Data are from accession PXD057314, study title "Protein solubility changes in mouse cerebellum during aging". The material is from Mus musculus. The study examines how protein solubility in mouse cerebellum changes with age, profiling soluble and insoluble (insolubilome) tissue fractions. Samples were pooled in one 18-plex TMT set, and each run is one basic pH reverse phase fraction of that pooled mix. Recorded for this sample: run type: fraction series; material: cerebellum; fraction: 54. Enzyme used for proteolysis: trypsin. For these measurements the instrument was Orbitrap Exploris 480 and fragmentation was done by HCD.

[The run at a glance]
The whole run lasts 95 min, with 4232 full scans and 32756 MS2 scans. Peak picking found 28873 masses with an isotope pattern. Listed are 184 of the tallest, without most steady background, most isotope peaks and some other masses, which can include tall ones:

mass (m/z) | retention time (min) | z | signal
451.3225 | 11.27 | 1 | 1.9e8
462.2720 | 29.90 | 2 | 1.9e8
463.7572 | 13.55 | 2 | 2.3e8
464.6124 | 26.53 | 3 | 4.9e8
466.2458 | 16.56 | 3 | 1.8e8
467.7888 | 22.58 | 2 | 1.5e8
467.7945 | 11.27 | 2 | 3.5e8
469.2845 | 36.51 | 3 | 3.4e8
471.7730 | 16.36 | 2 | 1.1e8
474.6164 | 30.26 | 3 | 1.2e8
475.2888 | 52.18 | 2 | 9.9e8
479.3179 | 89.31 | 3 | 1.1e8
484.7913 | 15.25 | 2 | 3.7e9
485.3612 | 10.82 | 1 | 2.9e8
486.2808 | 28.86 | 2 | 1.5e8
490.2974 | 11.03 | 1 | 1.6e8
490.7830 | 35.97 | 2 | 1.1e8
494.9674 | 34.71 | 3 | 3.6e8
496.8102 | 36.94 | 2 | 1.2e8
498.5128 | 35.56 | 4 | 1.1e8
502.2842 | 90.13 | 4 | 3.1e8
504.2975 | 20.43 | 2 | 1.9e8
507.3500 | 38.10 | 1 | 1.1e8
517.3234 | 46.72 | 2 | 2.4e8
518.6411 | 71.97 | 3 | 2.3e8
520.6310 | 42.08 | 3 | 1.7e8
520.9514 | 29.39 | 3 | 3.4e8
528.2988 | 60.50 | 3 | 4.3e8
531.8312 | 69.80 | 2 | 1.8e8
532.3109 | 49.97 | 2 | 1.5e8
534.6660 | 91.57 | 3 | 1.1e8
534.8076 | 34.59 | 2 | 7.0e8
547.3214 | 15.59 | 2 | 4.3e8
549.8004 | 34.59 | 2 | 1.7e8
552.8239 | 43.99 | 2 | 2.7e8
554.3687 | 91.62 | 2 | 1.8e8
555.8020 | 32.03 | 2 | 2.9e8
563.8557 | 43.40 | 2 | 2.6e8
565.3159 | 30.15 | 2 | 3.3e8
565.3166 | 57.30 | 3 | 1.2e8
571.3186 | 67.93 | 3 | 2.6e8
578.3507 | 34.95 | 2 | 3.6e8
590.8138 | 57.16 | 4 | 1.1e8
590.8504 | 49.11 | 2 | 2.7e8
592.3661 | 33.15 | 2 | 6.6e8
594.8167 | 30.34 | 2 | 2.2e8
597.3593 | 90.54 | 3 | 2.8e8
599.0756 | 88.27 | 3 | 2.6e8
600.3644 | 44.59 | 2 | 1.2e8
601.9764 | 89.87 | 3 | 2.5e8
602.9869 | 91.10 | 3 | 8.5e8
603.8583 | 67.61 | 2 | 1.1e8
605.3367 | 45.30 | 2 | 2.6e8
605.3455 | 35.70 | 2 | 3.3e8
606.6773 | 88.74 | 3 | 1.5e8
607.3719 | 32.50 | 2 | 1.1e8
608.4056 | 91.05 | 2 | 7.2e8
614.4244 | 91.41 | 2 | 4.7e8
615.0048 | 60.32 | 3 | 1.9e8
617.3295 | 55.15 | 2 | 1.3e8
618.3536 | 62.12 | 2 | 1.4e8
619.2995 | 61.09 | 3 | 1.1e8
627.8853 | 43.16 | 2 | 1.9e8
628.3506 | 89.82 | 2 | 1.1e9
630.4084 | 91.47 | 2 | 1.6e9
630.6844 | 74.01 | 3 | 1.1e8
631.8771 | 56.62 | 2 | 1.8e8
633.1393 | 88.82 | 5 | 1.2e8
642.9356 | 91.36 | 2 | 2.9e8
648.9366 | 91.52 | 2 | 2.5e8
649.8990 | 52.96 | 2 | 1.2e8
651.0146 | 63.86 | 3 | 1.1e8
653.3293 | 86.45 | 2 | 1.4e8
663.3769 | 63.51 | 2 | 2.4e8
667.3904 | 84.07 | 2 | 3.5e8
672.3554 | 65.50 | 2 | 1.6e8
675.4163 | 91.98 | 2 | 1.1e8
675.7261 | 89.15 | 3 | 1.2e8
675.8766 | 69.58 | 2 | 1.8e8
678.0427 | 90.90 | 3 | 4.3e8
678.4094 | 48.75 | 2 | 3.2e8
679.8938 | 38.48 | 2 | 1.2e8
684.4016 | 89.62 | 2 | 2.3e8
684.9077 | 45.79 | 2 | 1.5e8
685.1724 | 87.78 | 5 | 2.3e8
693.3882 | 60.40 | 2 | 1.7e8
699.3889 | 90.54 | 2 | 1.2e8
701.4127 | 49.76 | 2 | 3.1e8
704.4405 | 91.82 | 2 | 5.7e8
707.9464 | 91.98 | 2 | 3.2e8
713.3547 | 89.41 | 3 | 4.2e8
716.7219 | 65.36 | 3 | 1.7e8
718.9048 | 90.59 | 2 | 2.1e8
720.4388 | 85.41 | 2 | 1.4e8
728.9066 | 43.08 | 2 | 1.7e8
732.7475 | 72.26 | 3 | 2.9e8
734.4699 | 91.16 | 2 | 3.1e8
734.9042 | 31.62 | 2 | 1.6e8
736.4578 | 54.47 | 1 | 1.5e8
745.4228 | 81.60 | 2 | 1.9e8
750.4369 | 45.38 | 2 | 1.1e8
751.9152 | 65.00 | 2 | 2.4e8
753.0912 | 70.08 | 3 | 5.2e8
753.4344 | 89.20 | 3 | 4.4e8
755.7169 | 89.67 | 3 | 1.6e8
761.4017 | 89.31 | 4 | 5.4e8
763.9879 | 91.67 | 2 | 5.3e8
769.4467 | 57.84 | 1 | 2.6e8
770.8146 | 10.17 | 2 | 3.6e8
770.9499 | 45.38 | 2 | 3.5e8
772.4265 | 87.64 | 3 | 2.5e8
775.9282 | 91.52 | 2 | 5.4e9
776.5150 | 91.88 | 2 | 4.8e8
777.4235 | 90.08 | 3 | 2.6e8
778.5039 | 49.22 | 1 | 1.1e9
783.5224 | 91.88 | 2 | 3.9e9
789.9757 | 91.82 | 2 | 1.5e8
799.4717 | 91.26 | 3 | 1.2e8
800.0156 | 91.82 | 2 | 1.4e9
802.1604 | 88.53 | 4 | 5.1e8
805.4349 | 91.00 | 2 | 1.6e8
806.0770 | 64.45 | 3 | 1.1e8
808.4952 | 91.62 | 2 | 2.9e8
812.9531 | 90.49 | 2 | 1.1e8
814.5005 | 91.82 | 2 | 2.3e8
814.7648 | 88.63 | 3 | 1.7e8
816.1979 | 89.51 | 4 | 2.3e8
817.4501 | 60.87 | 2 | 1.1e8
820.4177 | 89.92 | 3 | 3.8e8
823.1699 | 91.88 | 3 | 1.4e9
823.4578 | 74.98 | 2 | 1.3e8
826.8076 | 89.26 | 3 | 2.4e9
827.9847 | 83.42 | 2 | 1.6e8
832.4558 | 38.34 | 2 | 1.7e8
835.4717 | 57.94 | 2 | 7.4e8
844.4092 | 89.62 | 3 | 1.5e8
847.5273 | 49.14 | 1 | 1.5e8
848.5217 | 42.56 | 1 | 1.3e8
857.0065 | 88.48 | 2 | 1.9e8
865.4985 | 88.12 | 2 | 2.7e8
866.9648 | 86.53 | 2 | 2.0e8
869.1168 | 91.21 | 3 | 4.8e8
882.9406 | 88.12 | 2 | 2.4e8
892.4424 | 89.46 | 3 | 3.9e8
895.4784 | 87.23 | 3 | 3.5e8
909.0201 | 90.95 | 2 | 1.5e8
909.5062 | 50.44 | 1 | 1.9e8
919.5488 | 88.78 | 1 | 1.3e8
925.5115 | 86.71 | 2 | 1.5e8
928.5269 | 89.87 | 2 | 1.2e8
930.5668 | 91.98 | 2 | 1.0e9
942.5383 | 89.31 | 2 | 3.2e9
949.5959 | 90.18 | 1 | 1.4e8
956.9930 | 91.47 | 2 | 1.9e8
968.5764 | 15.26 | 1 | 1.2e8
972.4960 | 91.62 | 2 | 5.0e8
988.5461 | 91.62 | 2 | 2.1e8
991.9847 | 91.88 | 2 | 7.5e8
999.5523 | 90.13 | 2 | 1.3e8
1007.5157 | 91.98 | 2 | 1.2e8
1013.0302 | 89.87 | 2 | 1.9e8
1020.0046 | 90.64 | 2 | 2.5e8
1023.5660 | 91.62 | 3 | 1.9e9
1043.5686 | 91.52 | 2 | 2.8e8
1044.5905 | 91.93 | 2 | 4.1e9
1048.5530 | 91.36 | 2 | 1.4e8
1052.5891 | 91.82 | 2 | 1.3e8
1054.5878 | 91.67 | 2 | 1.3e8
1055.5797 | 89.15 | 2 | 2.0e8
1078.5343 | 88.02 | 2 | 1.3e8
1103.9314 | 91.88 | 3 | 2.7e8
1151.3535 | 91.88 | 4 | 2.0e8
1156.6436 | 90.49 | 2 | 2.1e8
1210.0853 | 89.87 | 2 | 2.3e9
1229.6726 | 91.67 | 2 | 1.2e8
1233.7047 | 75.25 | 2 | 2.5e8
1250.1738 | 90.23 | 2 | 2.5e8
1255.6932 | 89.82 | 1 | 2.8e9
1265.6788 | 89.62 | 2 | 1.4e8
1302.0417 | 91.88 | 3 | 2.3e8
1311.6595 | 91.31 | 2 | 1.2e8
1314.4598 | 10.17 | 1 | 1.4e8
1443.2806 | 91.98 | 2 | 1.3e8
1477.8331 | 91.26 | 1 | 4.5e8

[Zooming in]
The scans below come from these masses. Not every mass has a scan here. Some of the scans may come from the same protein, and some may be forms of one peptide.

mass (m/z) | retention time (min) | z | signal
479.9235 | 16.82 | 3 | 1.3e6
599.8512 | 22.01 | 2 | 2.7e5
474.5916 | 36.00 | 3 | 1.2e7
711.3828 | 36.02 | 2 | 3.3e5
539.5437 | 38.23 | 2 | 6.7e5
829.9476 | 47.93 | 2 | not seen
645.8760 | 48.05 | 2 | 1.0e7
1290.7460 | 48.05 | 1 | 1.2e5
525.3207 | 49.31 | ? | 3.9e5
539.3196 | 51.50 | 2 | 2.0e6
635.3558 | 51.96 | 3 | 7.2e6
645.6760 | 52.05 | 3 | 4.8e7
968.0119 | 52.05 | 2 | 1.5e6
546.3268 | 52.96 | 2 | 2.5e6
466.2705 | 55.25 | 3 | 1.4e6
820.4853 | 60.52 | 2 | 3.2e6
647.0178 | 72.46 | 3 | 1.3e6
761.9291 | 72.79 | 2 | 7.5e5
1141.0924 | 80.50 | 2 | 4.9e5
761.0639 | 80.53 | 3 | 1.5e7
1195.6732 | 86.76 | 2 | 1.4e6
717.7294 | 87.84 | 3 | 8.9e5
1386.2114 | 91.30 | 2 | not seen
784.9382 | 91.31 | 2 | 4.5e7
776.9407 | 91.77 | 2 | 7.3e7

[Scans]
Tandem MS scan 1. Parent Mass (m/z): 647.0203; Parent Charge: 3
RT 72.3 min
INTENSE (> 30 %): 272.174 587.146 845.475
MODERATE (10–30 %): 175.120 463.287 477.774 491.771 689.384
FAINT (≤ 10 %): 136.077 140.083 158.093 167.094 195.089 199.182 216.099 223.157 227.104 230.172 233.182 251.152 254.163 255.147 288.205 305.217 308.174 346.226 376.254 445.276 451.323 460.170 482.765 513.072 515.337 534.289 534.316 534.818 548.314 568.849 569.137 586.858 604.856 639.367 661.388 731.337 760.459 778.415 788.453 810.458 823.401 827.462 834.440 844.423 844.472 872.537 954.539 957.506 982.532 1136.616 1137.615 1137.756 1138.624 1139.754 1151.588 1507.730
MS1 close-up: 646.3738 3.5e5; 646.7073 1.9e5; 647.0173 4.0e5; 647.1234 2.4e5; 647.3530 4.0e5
Peaks accounted for:
ion	m/z
y1-17	158.093
int(GH-28)	167.094
y1	175.120
int(GH)	195.089
int(SQ)	216.099
int(HL-28)	223.157
int(PE)	227.104
int(HL)	251.152
y2-18	254.163
y2-17	255.147
y2	272.174
cleaved tag	305.217
int(GHL)	308.174
b1	376.254
b2-18	445.276
int(SQED)	460.170
b2	463.287
b7-18^2	482.765
b7^2	491.771
b8^2	548.314
b9^2	604.856
b10-18^2	639.367
a4	661.388
b4	689.384
y6	731.337
a5	760.459
b5	788.453
b6-18	827.462
b13^2	834.440
y7	844.423
b6	845.475
a7	954.539
y8	957.506
b7	982.532
y10	1151.588
Proposed peptide: [+304.2071]-ASPEVGHLLSQEDPR (confidence 90%)
Source protein: Serine/threonine-protein kinase LMTK1 (Aatk, Q80YE4)

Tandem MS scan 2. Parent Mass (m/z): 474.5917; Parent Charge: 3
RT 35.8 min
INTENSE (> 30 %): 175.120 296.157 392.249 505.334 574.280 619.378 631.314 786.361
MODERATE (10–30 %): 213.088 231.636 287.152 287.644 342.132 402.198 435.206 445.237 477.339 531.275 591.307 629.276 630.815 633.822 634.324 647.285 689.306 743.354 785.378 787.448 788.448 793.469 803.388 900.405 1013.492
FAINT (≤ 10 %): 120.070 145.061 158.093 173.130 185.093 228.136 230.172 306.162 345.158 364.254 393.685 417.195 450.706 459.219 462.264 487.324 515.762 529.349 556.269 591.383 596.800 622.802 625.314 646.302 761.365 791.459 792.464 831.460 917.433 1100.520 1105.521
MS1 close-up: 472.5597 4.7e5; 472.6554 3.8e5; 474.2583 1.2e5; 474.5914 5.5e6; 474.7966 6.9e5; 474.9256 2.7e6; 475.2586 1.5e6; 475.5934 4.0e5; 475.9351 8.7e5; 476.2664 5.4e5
Peaks accounted for:
ion	m/z
y1-17	158.093
y1	175.120
int(PD-28)	185.093
int(PD)	213.088
int(LN)	228.136
y3^2	231.636
y4-18^2	287.152
y4-17^2	287.644
y4^2	296.157
int(PDE)	342.132
y5-17^2	345.158
a1	364.254
b1	392.249
y6-17^2	393.685
y6^2	402.198
int(EMR)	417.195
y3-17	445.237
y7-17^2	450.706
y7^2	459.219
y3	462.264
a2	477.339
b2-18	487.324
b2	505.334
y8^2	515.762
y4-17	574.280
y4	591.307
a3	591.383
b3	619.378
int(PDEMR)	629.276
y5-17	689.306
y6-18	785.378
y6-17	786.361
y6	803.388
b5	831.460
y7-17	900.405
y7	917.433
y8-17	1013.492
Proposed peptide: [+304.2071]-SLNPDEMRR (confidence 99%)
Source protein: Importin subunit alpha-5 (Kpna1, Q60960)

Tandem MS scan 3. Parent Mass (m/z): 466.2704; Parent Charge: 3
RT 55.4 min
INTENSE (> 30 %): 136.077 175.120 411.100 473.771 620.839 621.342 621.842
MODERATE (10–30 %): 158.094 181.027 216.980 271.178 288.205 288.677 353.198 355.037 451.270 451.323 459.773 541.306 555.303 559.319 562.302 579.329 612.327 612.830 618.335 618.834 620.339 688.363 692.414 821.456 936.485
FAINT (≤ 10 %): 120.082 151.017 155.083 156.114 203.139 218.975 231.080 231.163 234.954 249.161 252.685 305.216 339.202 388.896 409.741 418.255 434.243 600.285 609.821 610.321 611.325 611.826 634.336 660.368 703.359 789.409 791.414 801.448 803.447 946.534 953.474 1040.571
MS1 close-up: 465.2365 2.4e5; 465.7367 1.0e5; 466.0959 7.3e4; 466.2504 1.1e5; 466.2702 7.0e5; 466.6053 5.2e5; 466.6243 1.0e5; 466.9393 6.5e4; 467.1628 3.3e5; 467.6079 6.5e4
Peaks accounted for:
ion	m/z
imm. Y	136.077
y1-17	158.094
y1	175.120
b1^2	231.163
y2-17	271.178
y2	288.205
b2^2	288.677
cleaved tag	305.216
b3^2	353.198
b4^2	409.741
y3-17	434.243
y3	451.270
b5^2	473.771
b6^2	555.303
b2-17	559.319
y4-17	562.302
y4	579.329
b3-17	688.363
y5	692.414
b4-17	801.448
y6-18	803.447
y6	821.456
y7	936.485
b5	946.534
Proposed peptide: [+304.2071]-RDELQYLR (confidence 99%)
Source protein: Sorting nexin-14 (Snx14, Q8BHY8)

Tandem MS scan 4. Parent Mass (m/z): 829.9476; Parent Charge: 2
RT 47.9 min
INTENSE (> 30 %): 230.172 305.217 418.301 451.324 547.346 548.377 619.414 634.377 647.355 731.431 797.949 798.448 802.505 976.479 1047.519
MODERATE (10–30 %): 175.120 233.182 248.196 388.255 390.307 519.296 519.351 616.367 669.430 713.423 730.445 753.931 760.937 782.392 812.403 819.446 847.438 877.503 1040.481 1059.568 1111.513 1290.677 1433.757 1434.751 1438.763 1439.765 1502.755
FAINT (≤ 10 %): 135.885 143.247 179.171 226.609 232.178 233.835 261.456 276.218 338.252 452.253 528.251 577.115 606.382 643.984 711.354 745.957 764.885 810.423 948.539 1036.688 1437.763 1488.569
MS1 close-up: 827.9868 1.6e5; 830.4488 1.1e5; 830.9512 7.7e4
Peaks accounted for:
ion	m/z
cleaved tag	305.217
y1	451.324
b1	452.253
b2-64	519.296
y2	548.377
y3	619.414
b3-64	647.355
b3	711.354
y4-18	730.445
y4-17	731.431
b4	782.392
p-64^2	797.949
p-64^2 iso1	798.448
b5-64	847.438
y5	877.503
y6	948.539
b6-64	976.479
b6	1040.481
b7-64	1047.519
y7-17	1059.568
b7	1111.513
Proposed peptide: [+304.2071]-M[+15.9949]MQAEEAPK[+304.2071] (confidence 95%)
Source protein: Calcium-transporting ATPase type 2C member 1 (Atp2c1, Q80XR2)

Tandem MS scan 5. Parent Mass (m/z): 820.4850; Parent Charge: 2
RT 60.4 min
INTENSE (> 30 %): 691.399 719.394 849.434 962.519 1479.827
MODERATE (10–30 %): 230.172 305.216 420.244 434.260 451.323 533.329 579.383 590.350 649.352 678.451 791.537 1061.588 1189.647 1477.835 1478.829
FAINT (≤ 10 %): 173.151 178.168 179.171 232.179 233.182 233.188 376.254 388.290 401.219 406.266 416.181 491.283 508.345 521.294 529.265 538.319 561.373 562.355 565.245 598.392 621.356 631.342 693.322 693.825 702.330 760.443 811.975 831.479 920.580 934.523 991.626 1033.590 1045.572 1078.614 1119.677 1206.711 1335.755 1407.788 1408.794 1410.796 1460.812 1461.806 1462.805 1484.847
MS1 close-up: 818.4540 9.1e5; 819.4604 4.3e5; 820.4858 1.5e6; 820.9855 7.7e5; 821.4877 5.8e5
Peaks accounted for:
ion	m/z
cleaved tag	305.216
a1	406.266
int(SQAE)	416.181
b1	434.260
y1	451.323
b2	521.294
y2-18	561.373
y2-17	562.355
y2	579.383
a3	621.356
b3-18	631.342
b3	649.352
y3	678.451
y4	791.537
p-17^2	811.975
b5	849.434
y5	920.580
a6	934.523
b6	962.519
y6	991.626
a7	1033.590
b7	1061.588
y7	1119.677
b8	1189.647
y8	1206.711
Proposed peptide: [+304.2071]-ESQAELVQK[+304.2071] (confidence 99%)
Source protein: Leucine zipper putative tumor suppressor 2 (Lzts2, Q91YU6)

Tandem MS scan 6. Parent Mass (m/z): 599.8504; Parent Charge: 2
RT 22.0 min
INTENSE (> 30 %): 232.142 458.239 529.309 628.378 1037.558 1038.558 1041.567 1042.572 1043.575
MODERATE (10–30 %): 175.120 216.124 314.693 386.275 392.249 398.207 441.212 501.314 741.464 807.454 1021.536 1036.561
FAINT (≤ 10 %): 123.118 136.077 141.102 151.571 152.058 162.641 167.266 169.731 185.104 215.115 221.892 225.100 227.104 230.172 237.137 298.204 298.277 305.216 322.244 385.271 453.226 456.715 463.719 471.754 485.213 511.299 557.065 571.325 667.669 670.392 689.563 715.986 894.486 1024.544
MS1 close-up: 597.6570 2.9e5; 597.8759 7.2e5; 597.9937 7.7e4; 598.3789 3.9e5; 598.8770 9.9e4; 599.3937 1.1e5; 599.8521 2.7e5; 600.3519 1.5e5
Peaks accounted for:
ion	m/z
y1	175.120
y2-17	215.115
y2	232.142
cleaved tag	305.216
b1	392.249
y4-17	441.212
y4	458.239
a2	501.314
b2-18	511.299
b2	529.309
y5	571.325
b3	628.378
y6	670.392
b4	741.464
y7	807.454
Proposed peptide: [+304.2071]-SHVLPEGR (confidence 99%)
Source protein: Interferon regulatory factor 2-binding protein 1 (Irf2bp1, Q8R3Y8)

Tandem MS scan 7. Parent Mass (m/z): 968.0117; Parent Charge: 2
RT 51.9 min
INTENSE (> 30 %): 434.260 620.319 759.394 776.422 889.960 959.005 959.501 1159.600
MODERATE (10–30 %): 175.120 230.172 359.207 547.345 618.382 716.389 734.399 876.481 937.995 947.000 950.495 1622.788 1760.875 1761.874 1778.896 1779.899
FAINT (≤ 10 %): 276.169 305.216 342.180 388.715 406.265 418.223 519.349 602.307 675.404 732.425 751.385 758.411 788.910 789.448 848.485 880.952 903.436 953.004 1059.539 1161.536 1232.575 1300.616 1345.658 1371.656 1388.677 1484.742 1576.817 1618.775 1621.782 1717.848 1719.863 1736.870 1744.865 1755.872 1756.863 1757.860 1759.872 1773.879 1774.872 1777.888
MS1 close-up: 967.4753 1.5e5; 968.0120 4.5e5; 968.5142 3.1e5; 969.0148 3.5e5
Peaks accounted for:
ion	m/z
y1	175.120
cleaved tag	305.216
y3-17	342.180
y3	359.207
a1	406.265
int(GGFR)	418.223
b1	434.260
a2	519.349
b2	547.345
y12^2	602.307
b3	618.382
b4	675.404
b5	732.425
y16^2	751.385
y7-18	758.411
y7-17	759.394
y7	776.422
b14^2	788.910
b6	789.448
a7	848.485
b7	876.481
b16^2	880.952
p-18^2	959.005
p-17^2	959.501
y10	1059.539
b10	1159.600
y14-17	1300.616
y15-17	1371.656
y15	1388.677
y16-17	1484.742
b14	1576.817
Proposed peptide: [+304.2071]-ELAGGGSPADGGFRPSR (confidence 99%)
Source protein: NAD kinase 2, mitochondrial (Nadk2, Q8C5H8)

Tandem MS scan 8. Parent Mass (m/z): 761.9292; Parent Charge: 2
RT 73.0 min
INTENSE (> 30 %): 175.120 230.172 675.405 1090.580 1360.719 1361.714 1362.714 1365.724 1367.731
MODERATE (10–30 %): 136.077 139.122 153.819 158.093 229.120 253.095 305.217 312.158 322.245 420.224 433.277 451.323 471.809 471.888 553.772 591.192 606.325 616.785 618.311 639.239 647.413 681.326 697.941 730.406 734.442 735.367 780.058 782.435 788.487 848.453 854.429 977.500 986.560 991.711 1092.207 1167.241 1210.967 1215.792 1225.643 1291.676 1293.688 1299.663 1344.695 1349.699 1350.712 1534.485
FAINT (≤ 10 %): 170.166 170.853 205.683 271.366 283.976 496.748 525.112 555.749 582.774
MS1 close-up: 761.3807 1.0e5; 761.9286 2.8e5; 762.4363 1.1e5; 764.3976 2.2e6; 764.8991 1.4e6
Peaks accounted for:
ion	m/z
y1-17	158.093
y1	175.120
cleaved tag	305.217
y4	420.224
b1	433.277
y6	606.325
a3	647.413
b3	675.405
y7	735.367
b4	788.487
y8	848.453
y9	977.500
b6-18	986.560
y10	1090.580
Proposed peptide: [+304.2071]-QLELESVSSAR (confidence 99%)
Source protein: SH2B adapter protein 3 (Sh2b3, O09039)

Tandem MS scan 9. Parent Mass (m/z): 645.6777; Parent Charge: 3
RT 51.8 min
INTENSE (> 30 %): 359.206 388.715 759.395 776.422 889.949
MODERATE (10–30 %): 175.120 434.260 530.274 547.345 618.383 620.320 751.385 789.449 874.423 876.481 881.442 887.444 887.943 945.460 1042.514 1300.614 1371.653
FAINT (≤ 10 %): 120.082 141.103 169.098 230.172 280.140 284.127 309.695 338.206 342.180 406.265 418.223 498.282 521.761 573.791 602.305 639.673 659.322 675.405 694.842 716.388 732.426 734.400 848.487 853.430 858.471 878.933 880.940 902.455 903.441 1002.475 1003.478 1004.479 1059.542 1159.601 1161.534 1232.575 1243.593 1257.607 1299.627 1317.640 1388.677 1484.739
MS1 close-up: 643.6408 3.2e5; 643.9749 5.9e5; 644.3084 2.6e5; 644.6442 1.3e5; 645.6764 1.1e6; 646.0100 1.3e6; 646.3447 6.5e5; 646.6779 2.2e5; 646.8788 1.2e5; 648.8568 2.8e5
Same neutral mass as scan 7, in a different charge state and at about the same time. Recurring here: scan 7's b10, y1, y3, y7, y10, y12^2, y15 and y16^2.
Peaks accounted for:
ion	m/z
imm. F	120.082
int(PA-28)	141.103
int(PA)	169.098
y1	175.120
int(PAD)	284.127
y3-17	342.180
y3	359.206
y7^2	388.715
a1	406.265
int(GGFR)	418.223
b1	434.260
y4-17	498.282
y10-17^2	521.761
y10^2	530.274
b2	547.345
y11^2	573.791
y12^2	602.305
b3	618.383
p-18^3	639.673
y14^2	659.322
b4	675.405
y15^2	694.842
b5	732.426
y16^2	751.385
y7-17	759.395
y7	776.422
b6	789.449
a7	848.487
b7-18	858.471
y8-17	874.423
b7	876.481
y9-17	945.460
y10-17	1042.514
y10	1059.542
b10	1159.601
y13-17	1243.593
y14-18	1299.627
y14-17	1300.614
y14	1317.640
y15-17	1371.653
y15	1388.677
y16-17	1484.739
Proposed peptide: [+304.2071]-ELAGGGSPADGGFRPSR (confidence 99%)
Source protein: NAD kinase 2, mitochondrial (Nadk2, Q8C5H8)

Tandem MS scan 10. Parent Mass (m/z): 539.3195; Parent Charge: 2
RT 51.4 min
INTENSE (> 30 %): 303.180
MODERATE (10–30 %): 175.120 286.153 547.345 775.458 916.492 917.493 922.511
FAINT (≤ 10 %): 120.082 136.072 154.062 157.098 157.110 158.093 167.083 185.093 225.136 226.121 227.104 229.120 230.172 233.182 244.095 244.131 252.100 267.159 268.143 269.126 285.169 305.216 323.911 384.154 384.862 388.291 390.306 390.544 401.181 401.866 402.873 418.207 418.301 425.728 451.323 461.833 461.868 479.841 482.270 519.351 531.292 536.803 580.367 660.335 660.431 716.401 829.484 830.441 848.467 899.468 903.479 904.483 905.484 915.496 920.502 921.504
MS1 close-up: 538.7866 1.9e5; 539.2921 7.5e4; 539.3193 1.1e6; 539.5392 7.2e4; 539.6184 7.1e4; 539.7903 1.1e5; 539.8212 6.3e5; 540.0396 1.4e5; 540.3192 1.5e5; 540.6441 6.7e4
Peaks accounted for:
ion	m/z
y1-18	157.110
y1-17	158.093
y1	175.120
int(LD)	229.120
int(DAG)	244.095
y3-18	285.169
y3-17	286.153
y3	303.180
cleaved tag	305.216
a1	390.306
y4-17	401.181
y4	418.207
b1	418.301
a2	519.351
y5	531.292
b2	547.345
y6	660.335
b3	660.431
b4	775.458
Proposed peptide: [+304.2071]-LELDAGR (confidence 98%)
Source protein: Neurexin-1 (Nrxn1, Q9CS84)

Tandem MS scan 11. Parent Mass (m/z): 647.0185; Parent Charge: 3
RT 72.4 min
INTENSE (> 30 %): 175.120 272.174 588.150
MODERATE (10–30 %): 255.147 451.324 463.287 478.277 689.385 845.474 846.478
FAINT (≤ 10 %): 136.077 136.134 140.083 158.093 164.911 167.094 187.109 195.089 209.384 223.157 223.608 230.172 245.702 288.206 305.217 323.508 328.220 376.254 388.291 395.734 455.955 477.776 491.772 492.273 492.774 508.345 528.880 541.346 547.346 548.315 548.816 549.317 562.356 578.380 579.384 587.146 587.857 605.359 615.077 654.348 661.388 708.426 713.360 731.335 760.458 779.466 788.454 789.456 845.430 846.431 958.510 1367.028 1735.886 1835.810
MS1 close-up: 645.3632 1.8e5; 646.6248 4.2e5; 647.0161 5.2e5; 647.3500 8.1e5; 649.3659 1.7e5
Same precursor as scan 1 and at about the same time. The peaks in common include that scan's b4, b5, b6, b7^2, b8^2, y1, y2 and y6.
Peaks accounted for:
ion	m/z
y1-17	158.093
int(GH-28)	167.094
y1	175.120
int(GH)	195.089
y2-17	255.147
y2	272.174
cleaved tag	305.217
b1	376.254
b2	463.287
b7^2	491.772
b7^2 iso1	492.273
b7^2 iso2	492.774
b8^2	548.315
a4	661.388
b4	689.385
y6	731.335
a5	760.458
b5	788.454
b6	845.474
Proposed peptide: [+304.2071]-ASPEVGHLLSQEDPR (confidence 99%)
Source protein: Serine/threonine-protein kinase LMTK1 (Aatk, Q80YE4)

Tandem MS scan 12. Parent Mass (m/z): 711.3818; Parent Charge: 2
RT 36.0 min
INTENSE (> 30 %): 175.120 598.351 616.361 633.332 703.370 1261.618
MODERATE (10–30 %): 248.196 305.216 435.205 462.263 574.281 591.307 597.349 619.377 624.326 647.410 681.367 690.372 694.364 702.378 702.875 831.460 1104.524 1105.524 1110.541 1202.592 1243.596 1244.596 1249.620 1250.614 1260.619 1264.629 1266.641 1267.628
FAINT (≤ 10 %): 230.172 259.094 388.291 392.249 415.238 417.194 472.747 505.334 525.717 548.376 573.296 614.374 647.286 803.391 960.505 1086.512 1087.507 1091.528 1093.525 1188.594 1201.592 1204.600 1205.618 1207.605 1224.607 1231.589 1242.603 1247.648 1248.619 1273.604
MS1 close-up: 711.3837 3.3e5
The same neutral mass as scan 2, at another charge and at about the same time. Shared peaks include scan 2's b1, b2, b3, b5, y1, y3, y4 and y6.
Peaks accounted for:
ion	m/z
y1	175.120
cleaved tag	305.216
b1	392.249
int(EMR)	417.194
y3	462.263
b2	505.334
y4-18	573.296
y4-17	574.281
y4	591.307
b3	619.377
b8^2	624.326
p-18^2	702.378
p-17^2	702.875
p-17^2 iso1	703.370
y6	803.391
b5	831.460
b6	960.505
b8	1247.648
Proposed peptide: [+304.2071]-SLNPDEMRR (confidence 99%)
Source protein: Importin subunit alpha-5 (Kpna1, Q60960)

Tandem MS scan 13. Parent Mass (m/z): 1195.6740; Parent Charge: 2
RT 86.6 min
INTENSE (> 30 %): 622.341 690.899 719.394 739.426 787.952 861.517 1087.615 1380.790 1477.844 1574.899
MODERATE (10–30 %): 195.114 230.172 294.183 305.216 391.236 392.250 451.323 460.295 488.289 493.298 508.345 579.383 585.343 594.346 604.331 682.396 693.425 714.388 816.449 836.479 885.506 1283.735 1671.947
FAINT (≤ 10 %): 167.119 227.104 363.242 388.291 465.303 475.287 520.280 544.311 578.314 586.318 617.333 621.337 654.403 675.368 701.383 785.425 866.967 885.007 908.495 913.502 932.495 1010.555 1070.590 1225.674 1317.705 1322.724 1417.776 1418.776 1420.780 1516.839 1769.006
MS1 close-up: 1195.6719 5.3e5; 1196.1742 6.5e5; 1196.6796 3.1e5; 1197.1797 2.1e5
Peaks accounted for:
ion	m/z
int(PP-28)	167.119
int(PP)	195.114
int(EP)	227.104
int(PPV)	294.183
cleaved tag	305.216
int(PPPV)	391.236
b1	392.250
y1	451.323
a2	465.303
b2-18	475.287
int(PPPPV)	488.289
b2	493.298
y2	508.345
int(PPVPE)	520.280
y3	579.383
int(PPPPPV)	585.343
a3	594.346
b3-18	604.331
int(PPPVPE)	617.333
b3	622.341
y11^2	690.899
y4	693.425
b4-18	701.383
b4	719.394
y12^2	739.426
y13^2	787.952
b5	816.449
y14^2	836.479
y6	861.517
y15^2	885.007
a6	885.506
b6	913.502
b7	1010.555
y8-17	1070.590
y8	1087.615
y10	1283.735
y11	1380.790
y12	1477.844
y13	1574.899
y14	1671.947
y15	1769.006
Proposed peptide: [+304.2071]-STEPPPPPPVPEPANAGK[+304.2071] (confidence 99%)
Source protein: General transcription factor II-I (Gtf2i, Q9ESZ8)

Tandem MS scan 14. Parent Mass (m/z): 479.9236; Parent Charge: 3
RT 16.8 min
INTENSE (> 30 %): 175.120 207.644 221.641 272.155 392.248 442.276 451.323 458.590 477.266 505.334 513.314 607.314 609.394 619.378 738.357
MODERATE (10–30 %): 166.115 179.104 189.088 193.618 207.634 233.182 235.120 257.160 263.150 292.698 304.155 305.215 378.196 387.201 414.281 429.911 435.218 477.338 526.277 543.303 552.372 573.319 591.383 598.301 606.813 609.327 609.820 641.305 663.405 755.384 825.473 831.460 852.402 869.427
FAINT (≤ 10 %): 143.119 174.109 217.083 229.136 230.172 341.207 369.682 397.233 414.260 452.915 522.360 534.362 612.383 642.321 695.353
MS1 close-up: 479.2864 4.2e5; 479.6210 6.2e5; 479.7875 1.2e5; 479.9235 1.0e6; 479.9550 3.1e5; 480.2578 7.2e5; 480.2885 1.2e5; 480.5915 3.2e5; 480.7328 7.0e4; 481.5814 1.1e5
Compared with scan 2, the neutral mass is about 16.00 Da heavier. Recurring here: that scan's b1, b2, b3, b5 and y1. Moved by the same mass, divided by the ion's charge: scan 2's y4^2 to 304.155.
Peaks accounted for:
ion	m/z
y2^2	166.115
y1	175.120
y4-64^2	272.155
y4^2	304.155
cleaved tag	305.215
b1	392.248
y3-64	414.260
p-64^3	458.590
a2	477.338
b2	505.334
y4-64	543.303
a3	591.383
b3	619.378
y6-64	755.384
b5	831.460
y7-64	869.427
Proposed peptide: [+304.2071]-SLNPDEM[+15.9949]RR (confidence 98%)
Source protein: Importin subunit alpha-5 (Kpna1, Q60960)

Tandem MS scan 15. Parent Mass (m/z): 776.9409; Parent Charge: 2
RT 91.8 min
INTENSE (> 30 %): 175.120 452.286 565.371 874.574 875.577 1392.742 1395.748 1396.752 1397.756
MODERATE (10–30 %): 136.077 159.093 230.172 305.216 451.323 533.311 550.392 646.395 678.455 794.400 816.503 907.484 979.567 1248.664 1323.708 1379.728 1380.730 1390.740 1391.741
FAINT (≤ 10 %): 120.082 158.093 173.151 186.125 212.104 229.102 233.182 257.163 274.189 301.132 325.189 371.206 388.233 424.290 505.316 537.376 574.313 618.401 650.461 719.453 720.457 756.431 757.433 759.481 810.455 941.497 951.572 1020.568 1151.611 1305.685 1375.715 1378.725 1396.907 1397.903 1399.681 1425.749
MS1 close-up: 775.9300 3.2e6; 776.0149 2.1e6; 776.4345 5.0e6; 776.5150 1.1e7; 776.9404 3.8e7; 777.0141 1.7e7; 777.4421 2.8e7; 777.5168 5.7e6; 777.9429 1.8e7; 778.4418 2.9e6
Peaks accounted for:
ion	m/z
imm. Y	136.077
y1-17	158.093
imm. W	159.093
y1	175.120
y2-17	257.163
y2	274.189
cleaved tag	305.216
y3-17	371.206
y3	388.233
a2	505.316
b2	533.311
y4	574.313
a3	618.401
b3	646.395
b4	759.481
y6	794.400
b5	816.503
y7	907.484
a6	951.572
b6	979.567
y8	1020.568
y9	1151.611
Proposed peptide: [+304.2071]-PMILGYWNVR (confidence 99%)
Source protein: Glutathione S-transferase Mu 1 (Gstm1, P10649)

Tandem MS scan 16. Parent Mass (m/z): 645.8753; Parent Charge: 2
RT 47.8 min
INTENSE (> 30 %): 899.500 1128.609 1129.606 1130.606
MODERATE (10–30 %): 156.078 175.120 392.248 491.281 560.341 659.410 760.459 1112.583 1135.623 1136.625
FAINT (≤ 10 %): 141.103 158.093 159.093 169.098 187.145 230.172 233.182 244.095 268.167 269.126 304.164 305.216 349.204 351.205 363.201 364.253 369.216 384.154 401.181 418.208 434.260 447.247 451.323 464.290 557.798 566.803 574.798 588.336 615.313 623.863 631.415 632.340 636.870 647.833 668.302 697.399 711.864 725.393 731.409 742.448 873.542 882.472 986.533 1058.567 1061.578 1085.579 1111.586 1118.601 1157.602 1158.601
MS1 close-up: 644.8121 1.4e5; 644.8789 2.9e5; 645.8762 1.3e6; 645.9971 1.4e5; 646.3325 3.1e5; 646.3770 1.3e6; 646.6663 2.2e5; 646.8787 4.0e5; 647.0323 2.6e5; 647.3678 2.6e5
Peaks accounted for:
ion	m/z
y1-17	158.093
y1	175.120
int(PAV)	268.167
y2	304.164
cleaved tag	305.216
a1	364.253
int(PAVT)	369.216
b1	392.248
y3-17	401.181
y3	418.208
b3	560.341
y5-17	615.313
a4	631.415
y5	632.340
p-18^2	636.870
b4	659.410
y6	731.409
b5-18	742.448
b5	760.459
b6	873.542
y8-17	882.472
y8	899.500
Proposed peptide: [+304.2071]-SPAVTLNER (confidence 99%)
Source protein: Bcl-2-associated transcription factor 1 (Bclaf1, Q8K019)

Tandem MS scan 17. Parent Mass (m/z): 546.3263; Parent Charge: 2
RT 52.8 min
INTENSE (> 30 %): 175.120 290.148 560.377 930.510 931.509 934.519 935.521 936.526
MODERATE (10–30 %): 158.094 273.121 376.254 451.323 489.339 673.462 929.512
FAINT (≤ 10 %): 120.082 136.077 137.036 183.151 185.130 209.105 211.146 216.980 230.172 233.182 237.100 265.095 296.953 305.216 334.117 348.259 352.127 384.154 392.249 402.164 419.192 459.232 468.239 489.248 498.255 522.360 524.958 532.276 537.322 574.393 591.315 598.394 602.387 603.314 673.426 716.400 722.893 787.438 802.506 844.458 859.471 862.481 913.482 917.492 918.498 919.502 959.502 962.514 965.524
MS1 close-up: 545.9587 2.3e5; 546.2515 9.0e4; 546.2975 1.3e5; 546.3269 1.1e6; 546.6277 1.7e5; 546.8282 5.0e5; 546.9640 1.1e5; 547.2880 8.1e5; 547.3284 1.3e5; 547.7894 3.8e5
Peaks accounted for:
ion	m/z
y1-17	158.094
y1	175.120
int(LA)	185.130
y2-17	273.121
y2	290.148
cleaved tag	305.216
a1	348.259
b1	376.254
y3-17	402.164
y3	419.192
b2	489.339
y4	532.276
p-18^2	537.322
b3	560.377
y5	603.314
b4	673.462
y6	716.400
b5	802.506
Proposed peptide: [+304.2071]-ALAIEDR (confidence 99%)
Source protein: Kelch-like protein 11 (Klhl11, Q8CE33)

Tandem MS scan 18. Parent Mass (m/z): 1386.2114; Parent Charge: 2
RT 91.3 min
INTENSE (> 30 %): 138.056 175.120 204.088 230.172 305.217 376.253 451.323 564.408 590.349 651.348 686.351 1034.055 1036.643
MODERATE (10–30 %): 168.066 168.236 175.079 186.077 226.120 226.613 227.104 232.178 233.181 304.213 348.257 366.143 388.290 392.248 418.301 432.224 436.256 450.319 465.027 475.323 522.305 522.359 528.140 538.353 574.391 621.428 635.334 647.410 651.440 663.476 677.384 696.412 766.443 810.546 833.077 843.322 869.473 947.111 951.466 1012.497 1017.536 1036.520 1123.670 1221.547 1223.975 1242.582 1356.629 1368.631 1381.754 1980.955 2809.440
Peaks accounted for:
ion	m/z
cleaved tag	305.217
a1	348.257
b1	376.253
y1	451.323
b2	475.323
y2	564.408
b3	590.349
y3	663.476
b4	677.384
y4	810.546
b7	1012.497
y6	1036.643
y7	1123.670
b9	1242.582
b10	1356.629
Proposed peptide: [+304.2071]-AVDSGYDTENYESPEFVLK[+304.2071] (confidence 99%)
Source protein: Serine/threonine-protein kinase LMTK1 (Aatk, Q80YE4)

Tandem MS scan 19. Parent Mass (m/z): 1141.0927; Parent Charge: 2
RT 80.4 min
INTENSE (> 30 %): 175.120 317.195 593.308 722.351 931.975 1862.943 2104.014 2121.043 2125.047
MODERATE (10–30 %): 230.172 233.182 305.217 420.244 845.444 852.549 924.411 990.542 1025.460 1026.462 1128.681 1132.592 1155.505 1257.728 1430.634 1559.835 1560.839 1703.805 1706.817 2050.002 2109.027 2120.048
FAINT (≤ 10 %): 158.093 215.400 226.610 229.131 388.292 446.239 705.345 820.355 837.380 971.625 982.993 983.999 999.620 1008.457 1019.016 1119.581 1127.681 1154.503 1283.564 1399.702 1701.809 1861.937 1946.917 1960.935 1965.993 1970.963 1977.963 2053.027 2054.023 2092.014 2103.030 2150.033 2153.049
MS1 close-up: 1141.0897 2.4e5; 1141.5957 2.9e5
Peaks accounted for:
ion	m/z
y1-17	158.093
y1	175.120
y2-17	229.131
cleaved tag	305.217
y3	317.195
b1	420.244
y4	446.239
y5	593.308
y6	722.351
y7-17	820.355
y7	837.380
b2	852.549
y8	924.411
a3	971.625
b11^2	982.993
b3	999.620
y9	1025.460
b4	1127.681
y10	1154.503
b8	1559.835
b8 iso1	1560.839
y13	1861.937
Proposed peptide: [+304.2071]-DK[+304.2071]FQETSDEFEAAR (confidence 99%)
Source protein: Structural maintenance of chromosomes protein 1A (Smc1a, Q9CU62)

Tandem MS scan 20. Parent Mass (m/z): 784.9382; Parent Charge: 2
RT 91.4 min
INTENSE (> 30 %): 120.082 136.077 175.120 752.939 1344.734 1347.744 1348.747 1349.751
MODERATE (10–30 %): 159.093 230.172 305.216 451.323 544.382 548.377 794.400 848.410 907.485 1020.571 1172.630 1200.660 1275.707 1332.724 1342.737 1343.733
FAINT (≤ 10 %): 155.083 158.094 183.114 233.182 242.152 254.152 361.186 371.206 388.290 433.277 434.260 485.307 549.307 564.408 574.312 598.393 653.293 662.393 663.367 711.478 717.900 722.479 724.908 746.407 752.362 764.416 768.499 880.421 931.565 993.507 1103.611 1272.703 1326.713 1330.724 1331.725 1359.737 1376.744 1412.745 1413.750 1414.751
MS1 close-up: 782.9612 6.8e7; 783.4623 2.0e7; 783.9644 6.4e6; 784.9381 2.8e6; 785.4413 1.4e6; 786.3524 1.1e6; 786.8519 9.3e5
Against scan 15, the neutral mass is about 15.99 Da heavier. The peaks in common include scan 15's y1, y4, y6, y7 and y8. Shifted by that mass: that scan's b2 to 549.307, b3 to 662.393.
Peaks accounted for:
ion	m/z
imm. Y	136.077
y1-17	158.094
imm. W	159.093
y1	175.120
cleaved tag	305.216
y3-17	371.206
b2-64	485.307
b2	549.307
y4	574.312
b3-64	598.393
b3	662.393
b4-64	711.478
p-64^2	752.939
b5-64	768.499
y6	794.400
y7	907.485
b6-64	931.565
y8	1020.571
y9-64	1103.611
b9-18	1376.744
Proposed peptide: [+304.2071]-PM[+15.9949]ILGYWNVR (confidence 99%)
Source protein: Glutathione S-transferase Mu 1 (Gstm1, P10649)

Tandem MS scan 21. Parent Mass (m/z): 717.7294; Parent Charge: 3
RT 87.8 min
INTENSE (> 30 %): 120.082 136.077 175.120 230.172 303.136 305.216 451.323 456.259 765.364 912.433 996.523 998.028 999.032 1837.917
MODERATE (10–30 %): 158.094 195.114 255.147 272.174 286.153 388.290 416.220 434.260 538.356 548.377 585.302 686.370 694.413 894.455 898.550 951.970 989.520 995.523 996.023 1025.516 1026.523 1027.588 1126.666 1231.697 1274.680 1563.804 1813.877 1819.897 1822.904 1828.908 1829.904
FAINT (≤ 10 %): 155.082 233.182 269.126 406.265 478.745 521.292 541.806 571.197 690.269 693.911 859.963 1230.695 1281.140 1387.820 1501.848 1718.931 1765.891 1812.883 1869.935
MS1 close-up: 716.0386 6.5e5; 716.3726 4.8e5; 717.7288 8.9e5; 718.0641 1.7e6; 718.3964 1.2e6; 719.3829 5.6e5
Peaks accounted for:
ion	m/z
imm. F	120.082
imm. Y	136.077
y1-17	158.094
y1	175.120
cleaved tag	305.216
a1	406.265
b1	434.260
b2	521.292
y8^2	693.911
b4	765.364
y4	898.550
b5	912.433
b6	1025.516
b6 iso1	1026.523
y5	1027.588
y6	1126.666
y9	1501.848
Proposed peptide: [+304.2071]-ESEDFIVEQYK[+304.2071]R (confidence 99%)
Source protein: DNA replication licensing factor MCM6 (Mcm6, P97311)

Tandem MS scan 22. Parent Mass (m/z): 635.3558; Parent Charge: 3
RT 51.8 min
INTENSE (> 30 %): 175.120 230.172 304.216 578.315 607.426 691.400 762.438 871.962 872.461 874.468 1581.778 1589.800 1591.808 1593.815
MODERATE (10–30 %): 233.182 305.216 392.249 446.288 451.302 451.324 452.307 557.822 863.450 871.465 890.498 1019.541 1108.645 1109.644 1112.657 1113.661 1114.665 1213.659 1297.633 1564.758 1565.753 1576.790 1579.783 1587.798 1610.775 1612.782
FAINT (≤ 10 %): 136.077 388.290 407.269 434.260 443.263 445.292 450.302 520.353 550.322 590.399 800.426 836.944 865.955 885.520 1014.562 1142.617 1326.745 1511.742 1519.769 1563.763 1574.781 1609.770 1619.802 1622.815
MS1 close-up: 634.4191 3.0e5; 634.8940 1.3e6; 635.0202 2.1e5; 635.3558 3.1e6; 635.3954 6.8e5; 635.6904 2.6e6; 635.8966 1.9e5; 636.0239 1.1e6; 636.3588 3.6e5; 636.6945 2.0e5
Peaks accounted for:
ion	m/z
imm. Y	136.077
y1	175.120
y2^2	304.216
cleaved tag	305.216
b1	392.249
y4-18^2	434.260
y4^2	443.263
a3	550.322
b3	578.315
y2-17	590.399
y2	607.426
b4	691.400
b5	762.438
y4	885.520
b6	890.498
y5	1014.562
b7	1019.541
y6	1142.617
y7	1213.659
b9	1297.633
y8	1326.745
Proposed peptide: [+304.2071]-SGELAQEYDK[+304.2071]R (confidence 99%)
Source protein: Structural maintenance of chromosomes protein 1A (Smc1a, Q9CU62)

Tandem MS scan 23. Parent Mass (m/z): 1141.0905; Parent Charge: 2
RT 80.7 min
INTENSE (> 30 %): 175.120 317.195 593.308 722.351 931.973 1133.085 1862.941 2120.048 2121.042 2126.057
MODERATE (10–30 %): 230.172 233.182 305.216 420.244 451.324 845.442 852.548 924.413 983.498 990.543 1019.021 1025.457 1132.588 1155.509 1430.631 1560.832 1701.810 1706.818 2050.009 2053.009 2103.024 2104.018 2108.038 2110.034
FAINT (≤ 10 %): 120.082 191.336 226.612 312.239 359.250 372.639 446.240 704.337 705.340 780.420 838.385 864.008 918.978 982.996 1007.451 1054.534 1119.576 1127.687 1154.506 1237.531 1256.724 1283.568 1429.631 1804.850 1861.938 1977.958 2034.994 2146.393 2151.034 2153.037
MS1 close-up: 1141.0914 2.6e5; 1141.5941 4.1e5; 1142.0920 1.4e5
Same precursor as scan 19 and at about the same time. Recurring here: scan 19's y3, y4, y5, y6, y8, y9, y10 and y13.
Peaks accounted for:
ion	m/z
imm. F	120.082
y1	175.120
cleaved tag	305.216
y3	317.195
b1	420.244
y4	446.240
y5	593.308
y6-18	704.337
y6	722.351
b8^2	780.420
b2	852.548
y8	924.413
b11^2	982.996
b11^2 iso1	983.498
y9-18	1007.451
y9	1025.457
b4	1127.687
p-17^2	1132.588
p-17^2 iso1	1133.085
y10	1154.506
b5	1256.724
y12	1429.631
y13	1861.938
Proposed peptide: [+304.2071]-DK[+304.2071]FQETSDEFEAAR (confidence 99%)
Source protein: Structural maintenance of chromosomes protein 1A (Smc1a, Q9CU62)

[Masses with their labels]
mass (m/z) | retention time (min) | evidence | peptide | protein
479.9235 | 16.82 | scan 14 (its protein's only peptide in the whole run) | [+304.2071]-SLNPDEM[+15.9949]RR | Kpna1 (rests on one peptide)
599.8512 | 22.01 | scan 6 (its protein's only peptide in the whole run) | [+304.2071]-SHVLPEGR | Irf2bp1 (rests on one peptide)
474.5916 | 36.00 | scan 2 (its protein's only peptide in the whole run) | [+304.2071]-SLNPDEMRR | Kpna1 (rests on one peptide)
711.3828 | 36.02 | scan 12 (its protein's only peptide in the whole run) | [+304.2071]-SLNPDEMRR | Kpna1 (rests on one peptide)
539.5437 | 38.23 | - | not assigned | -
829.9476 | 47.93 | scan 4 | [+304.2071]-M[+15.9949]MQAEEAPK[+304.2071] | Atp2c1
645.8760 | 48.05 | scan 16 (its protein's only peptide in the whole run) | [+304.2071]-SPAVTLNER | Bclaf1 (rests on one peptide)
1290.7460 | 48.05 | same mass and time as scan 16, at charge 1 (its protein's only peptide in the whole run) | [+304.2071]-SPAVTLNER | Bclaf1 (rests on one peptide)
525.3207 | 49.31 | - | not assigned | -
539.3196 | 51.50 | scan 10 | [+304.2071]-LELDAGR | Nrxn1
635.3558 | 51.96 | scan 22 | [+304.2071]-SGELAQEYDK[+304.2071]R | Smc1a
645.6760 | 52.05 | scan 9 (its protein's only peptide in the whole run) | [+304.2071]-ELAGGGSPADGGFRPSR | Nadk2 (rests on one peptide)
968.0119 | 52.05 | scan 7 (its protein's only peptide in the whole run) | [+304.2071]-ELAGGGSPADGGFRPSR | Nadk2 (rests on one peptide)
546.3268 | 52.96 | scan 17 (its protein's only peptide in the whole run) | [+304.2071]-ALAIEDR | Klhl11 (rests on one peptide)
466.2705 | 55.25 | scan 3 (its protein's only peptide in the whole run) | [+304.2071]-RDELQYLR | Snx14 (rests on one peptide)
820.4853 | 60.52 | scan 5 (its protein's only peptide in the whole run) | [+304.2071]-ESQAELVQK[+304.2071] | Lzts2 (rests on one peptide)
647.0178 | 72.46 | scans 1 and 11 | [+304.2071]-ASPEVGHLLSQEDPR | Aatk
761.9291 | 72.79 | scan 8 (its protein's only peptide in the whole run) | [+304.2071]-QLELESVSSAR | Sh2b3 (rests on one peptide)
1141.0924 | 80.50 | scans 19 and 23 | [+304.2071]-DK[+304.2071]FQETSDEFEAAR | Smc1a
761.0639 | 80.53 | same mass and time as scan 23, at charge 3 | [+304.2071]-DK[+304.2071]FQETSDEFEAAR | Smc1a
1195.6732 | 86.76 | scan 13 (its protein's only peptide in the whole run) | [+304.2071]-STEPPPPPPVPEPANAGK[+304.2071] | Gtf2i (rests on one peptide)
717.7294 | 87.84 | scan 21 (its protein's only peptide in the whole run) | [+304.2071]-ESEDFIVEQYK[+304.2071]R | Mcm6 (rests on one peptide)
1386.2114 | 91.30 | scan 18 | [+304.2071]-AVDSGYDTENYESPEFVLK[+304.2071] | Aatk
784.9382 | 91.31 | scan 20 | [+304.2071]-PM[+15.9949]ILGYWNVR | Gstm1
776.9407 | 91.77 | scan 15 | [+304.2071]-PMILGYWNVR | Gstm1

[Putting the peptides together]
- Scans 1, 11 and 18: 2 peptides of Serine/threonine-protein kinase LMTK1 (Aatk, Q80YE4). These scans cover residues 717-731 and 938-956 of its 1365 residues.
- Scans 19, 22 and 23: 2 peptides of Structural maintenance of chromosomes protein 1A (Smc1a, Q9CU62). These scans cover residues 161-171 and 1036-1049 of its 1233 residues.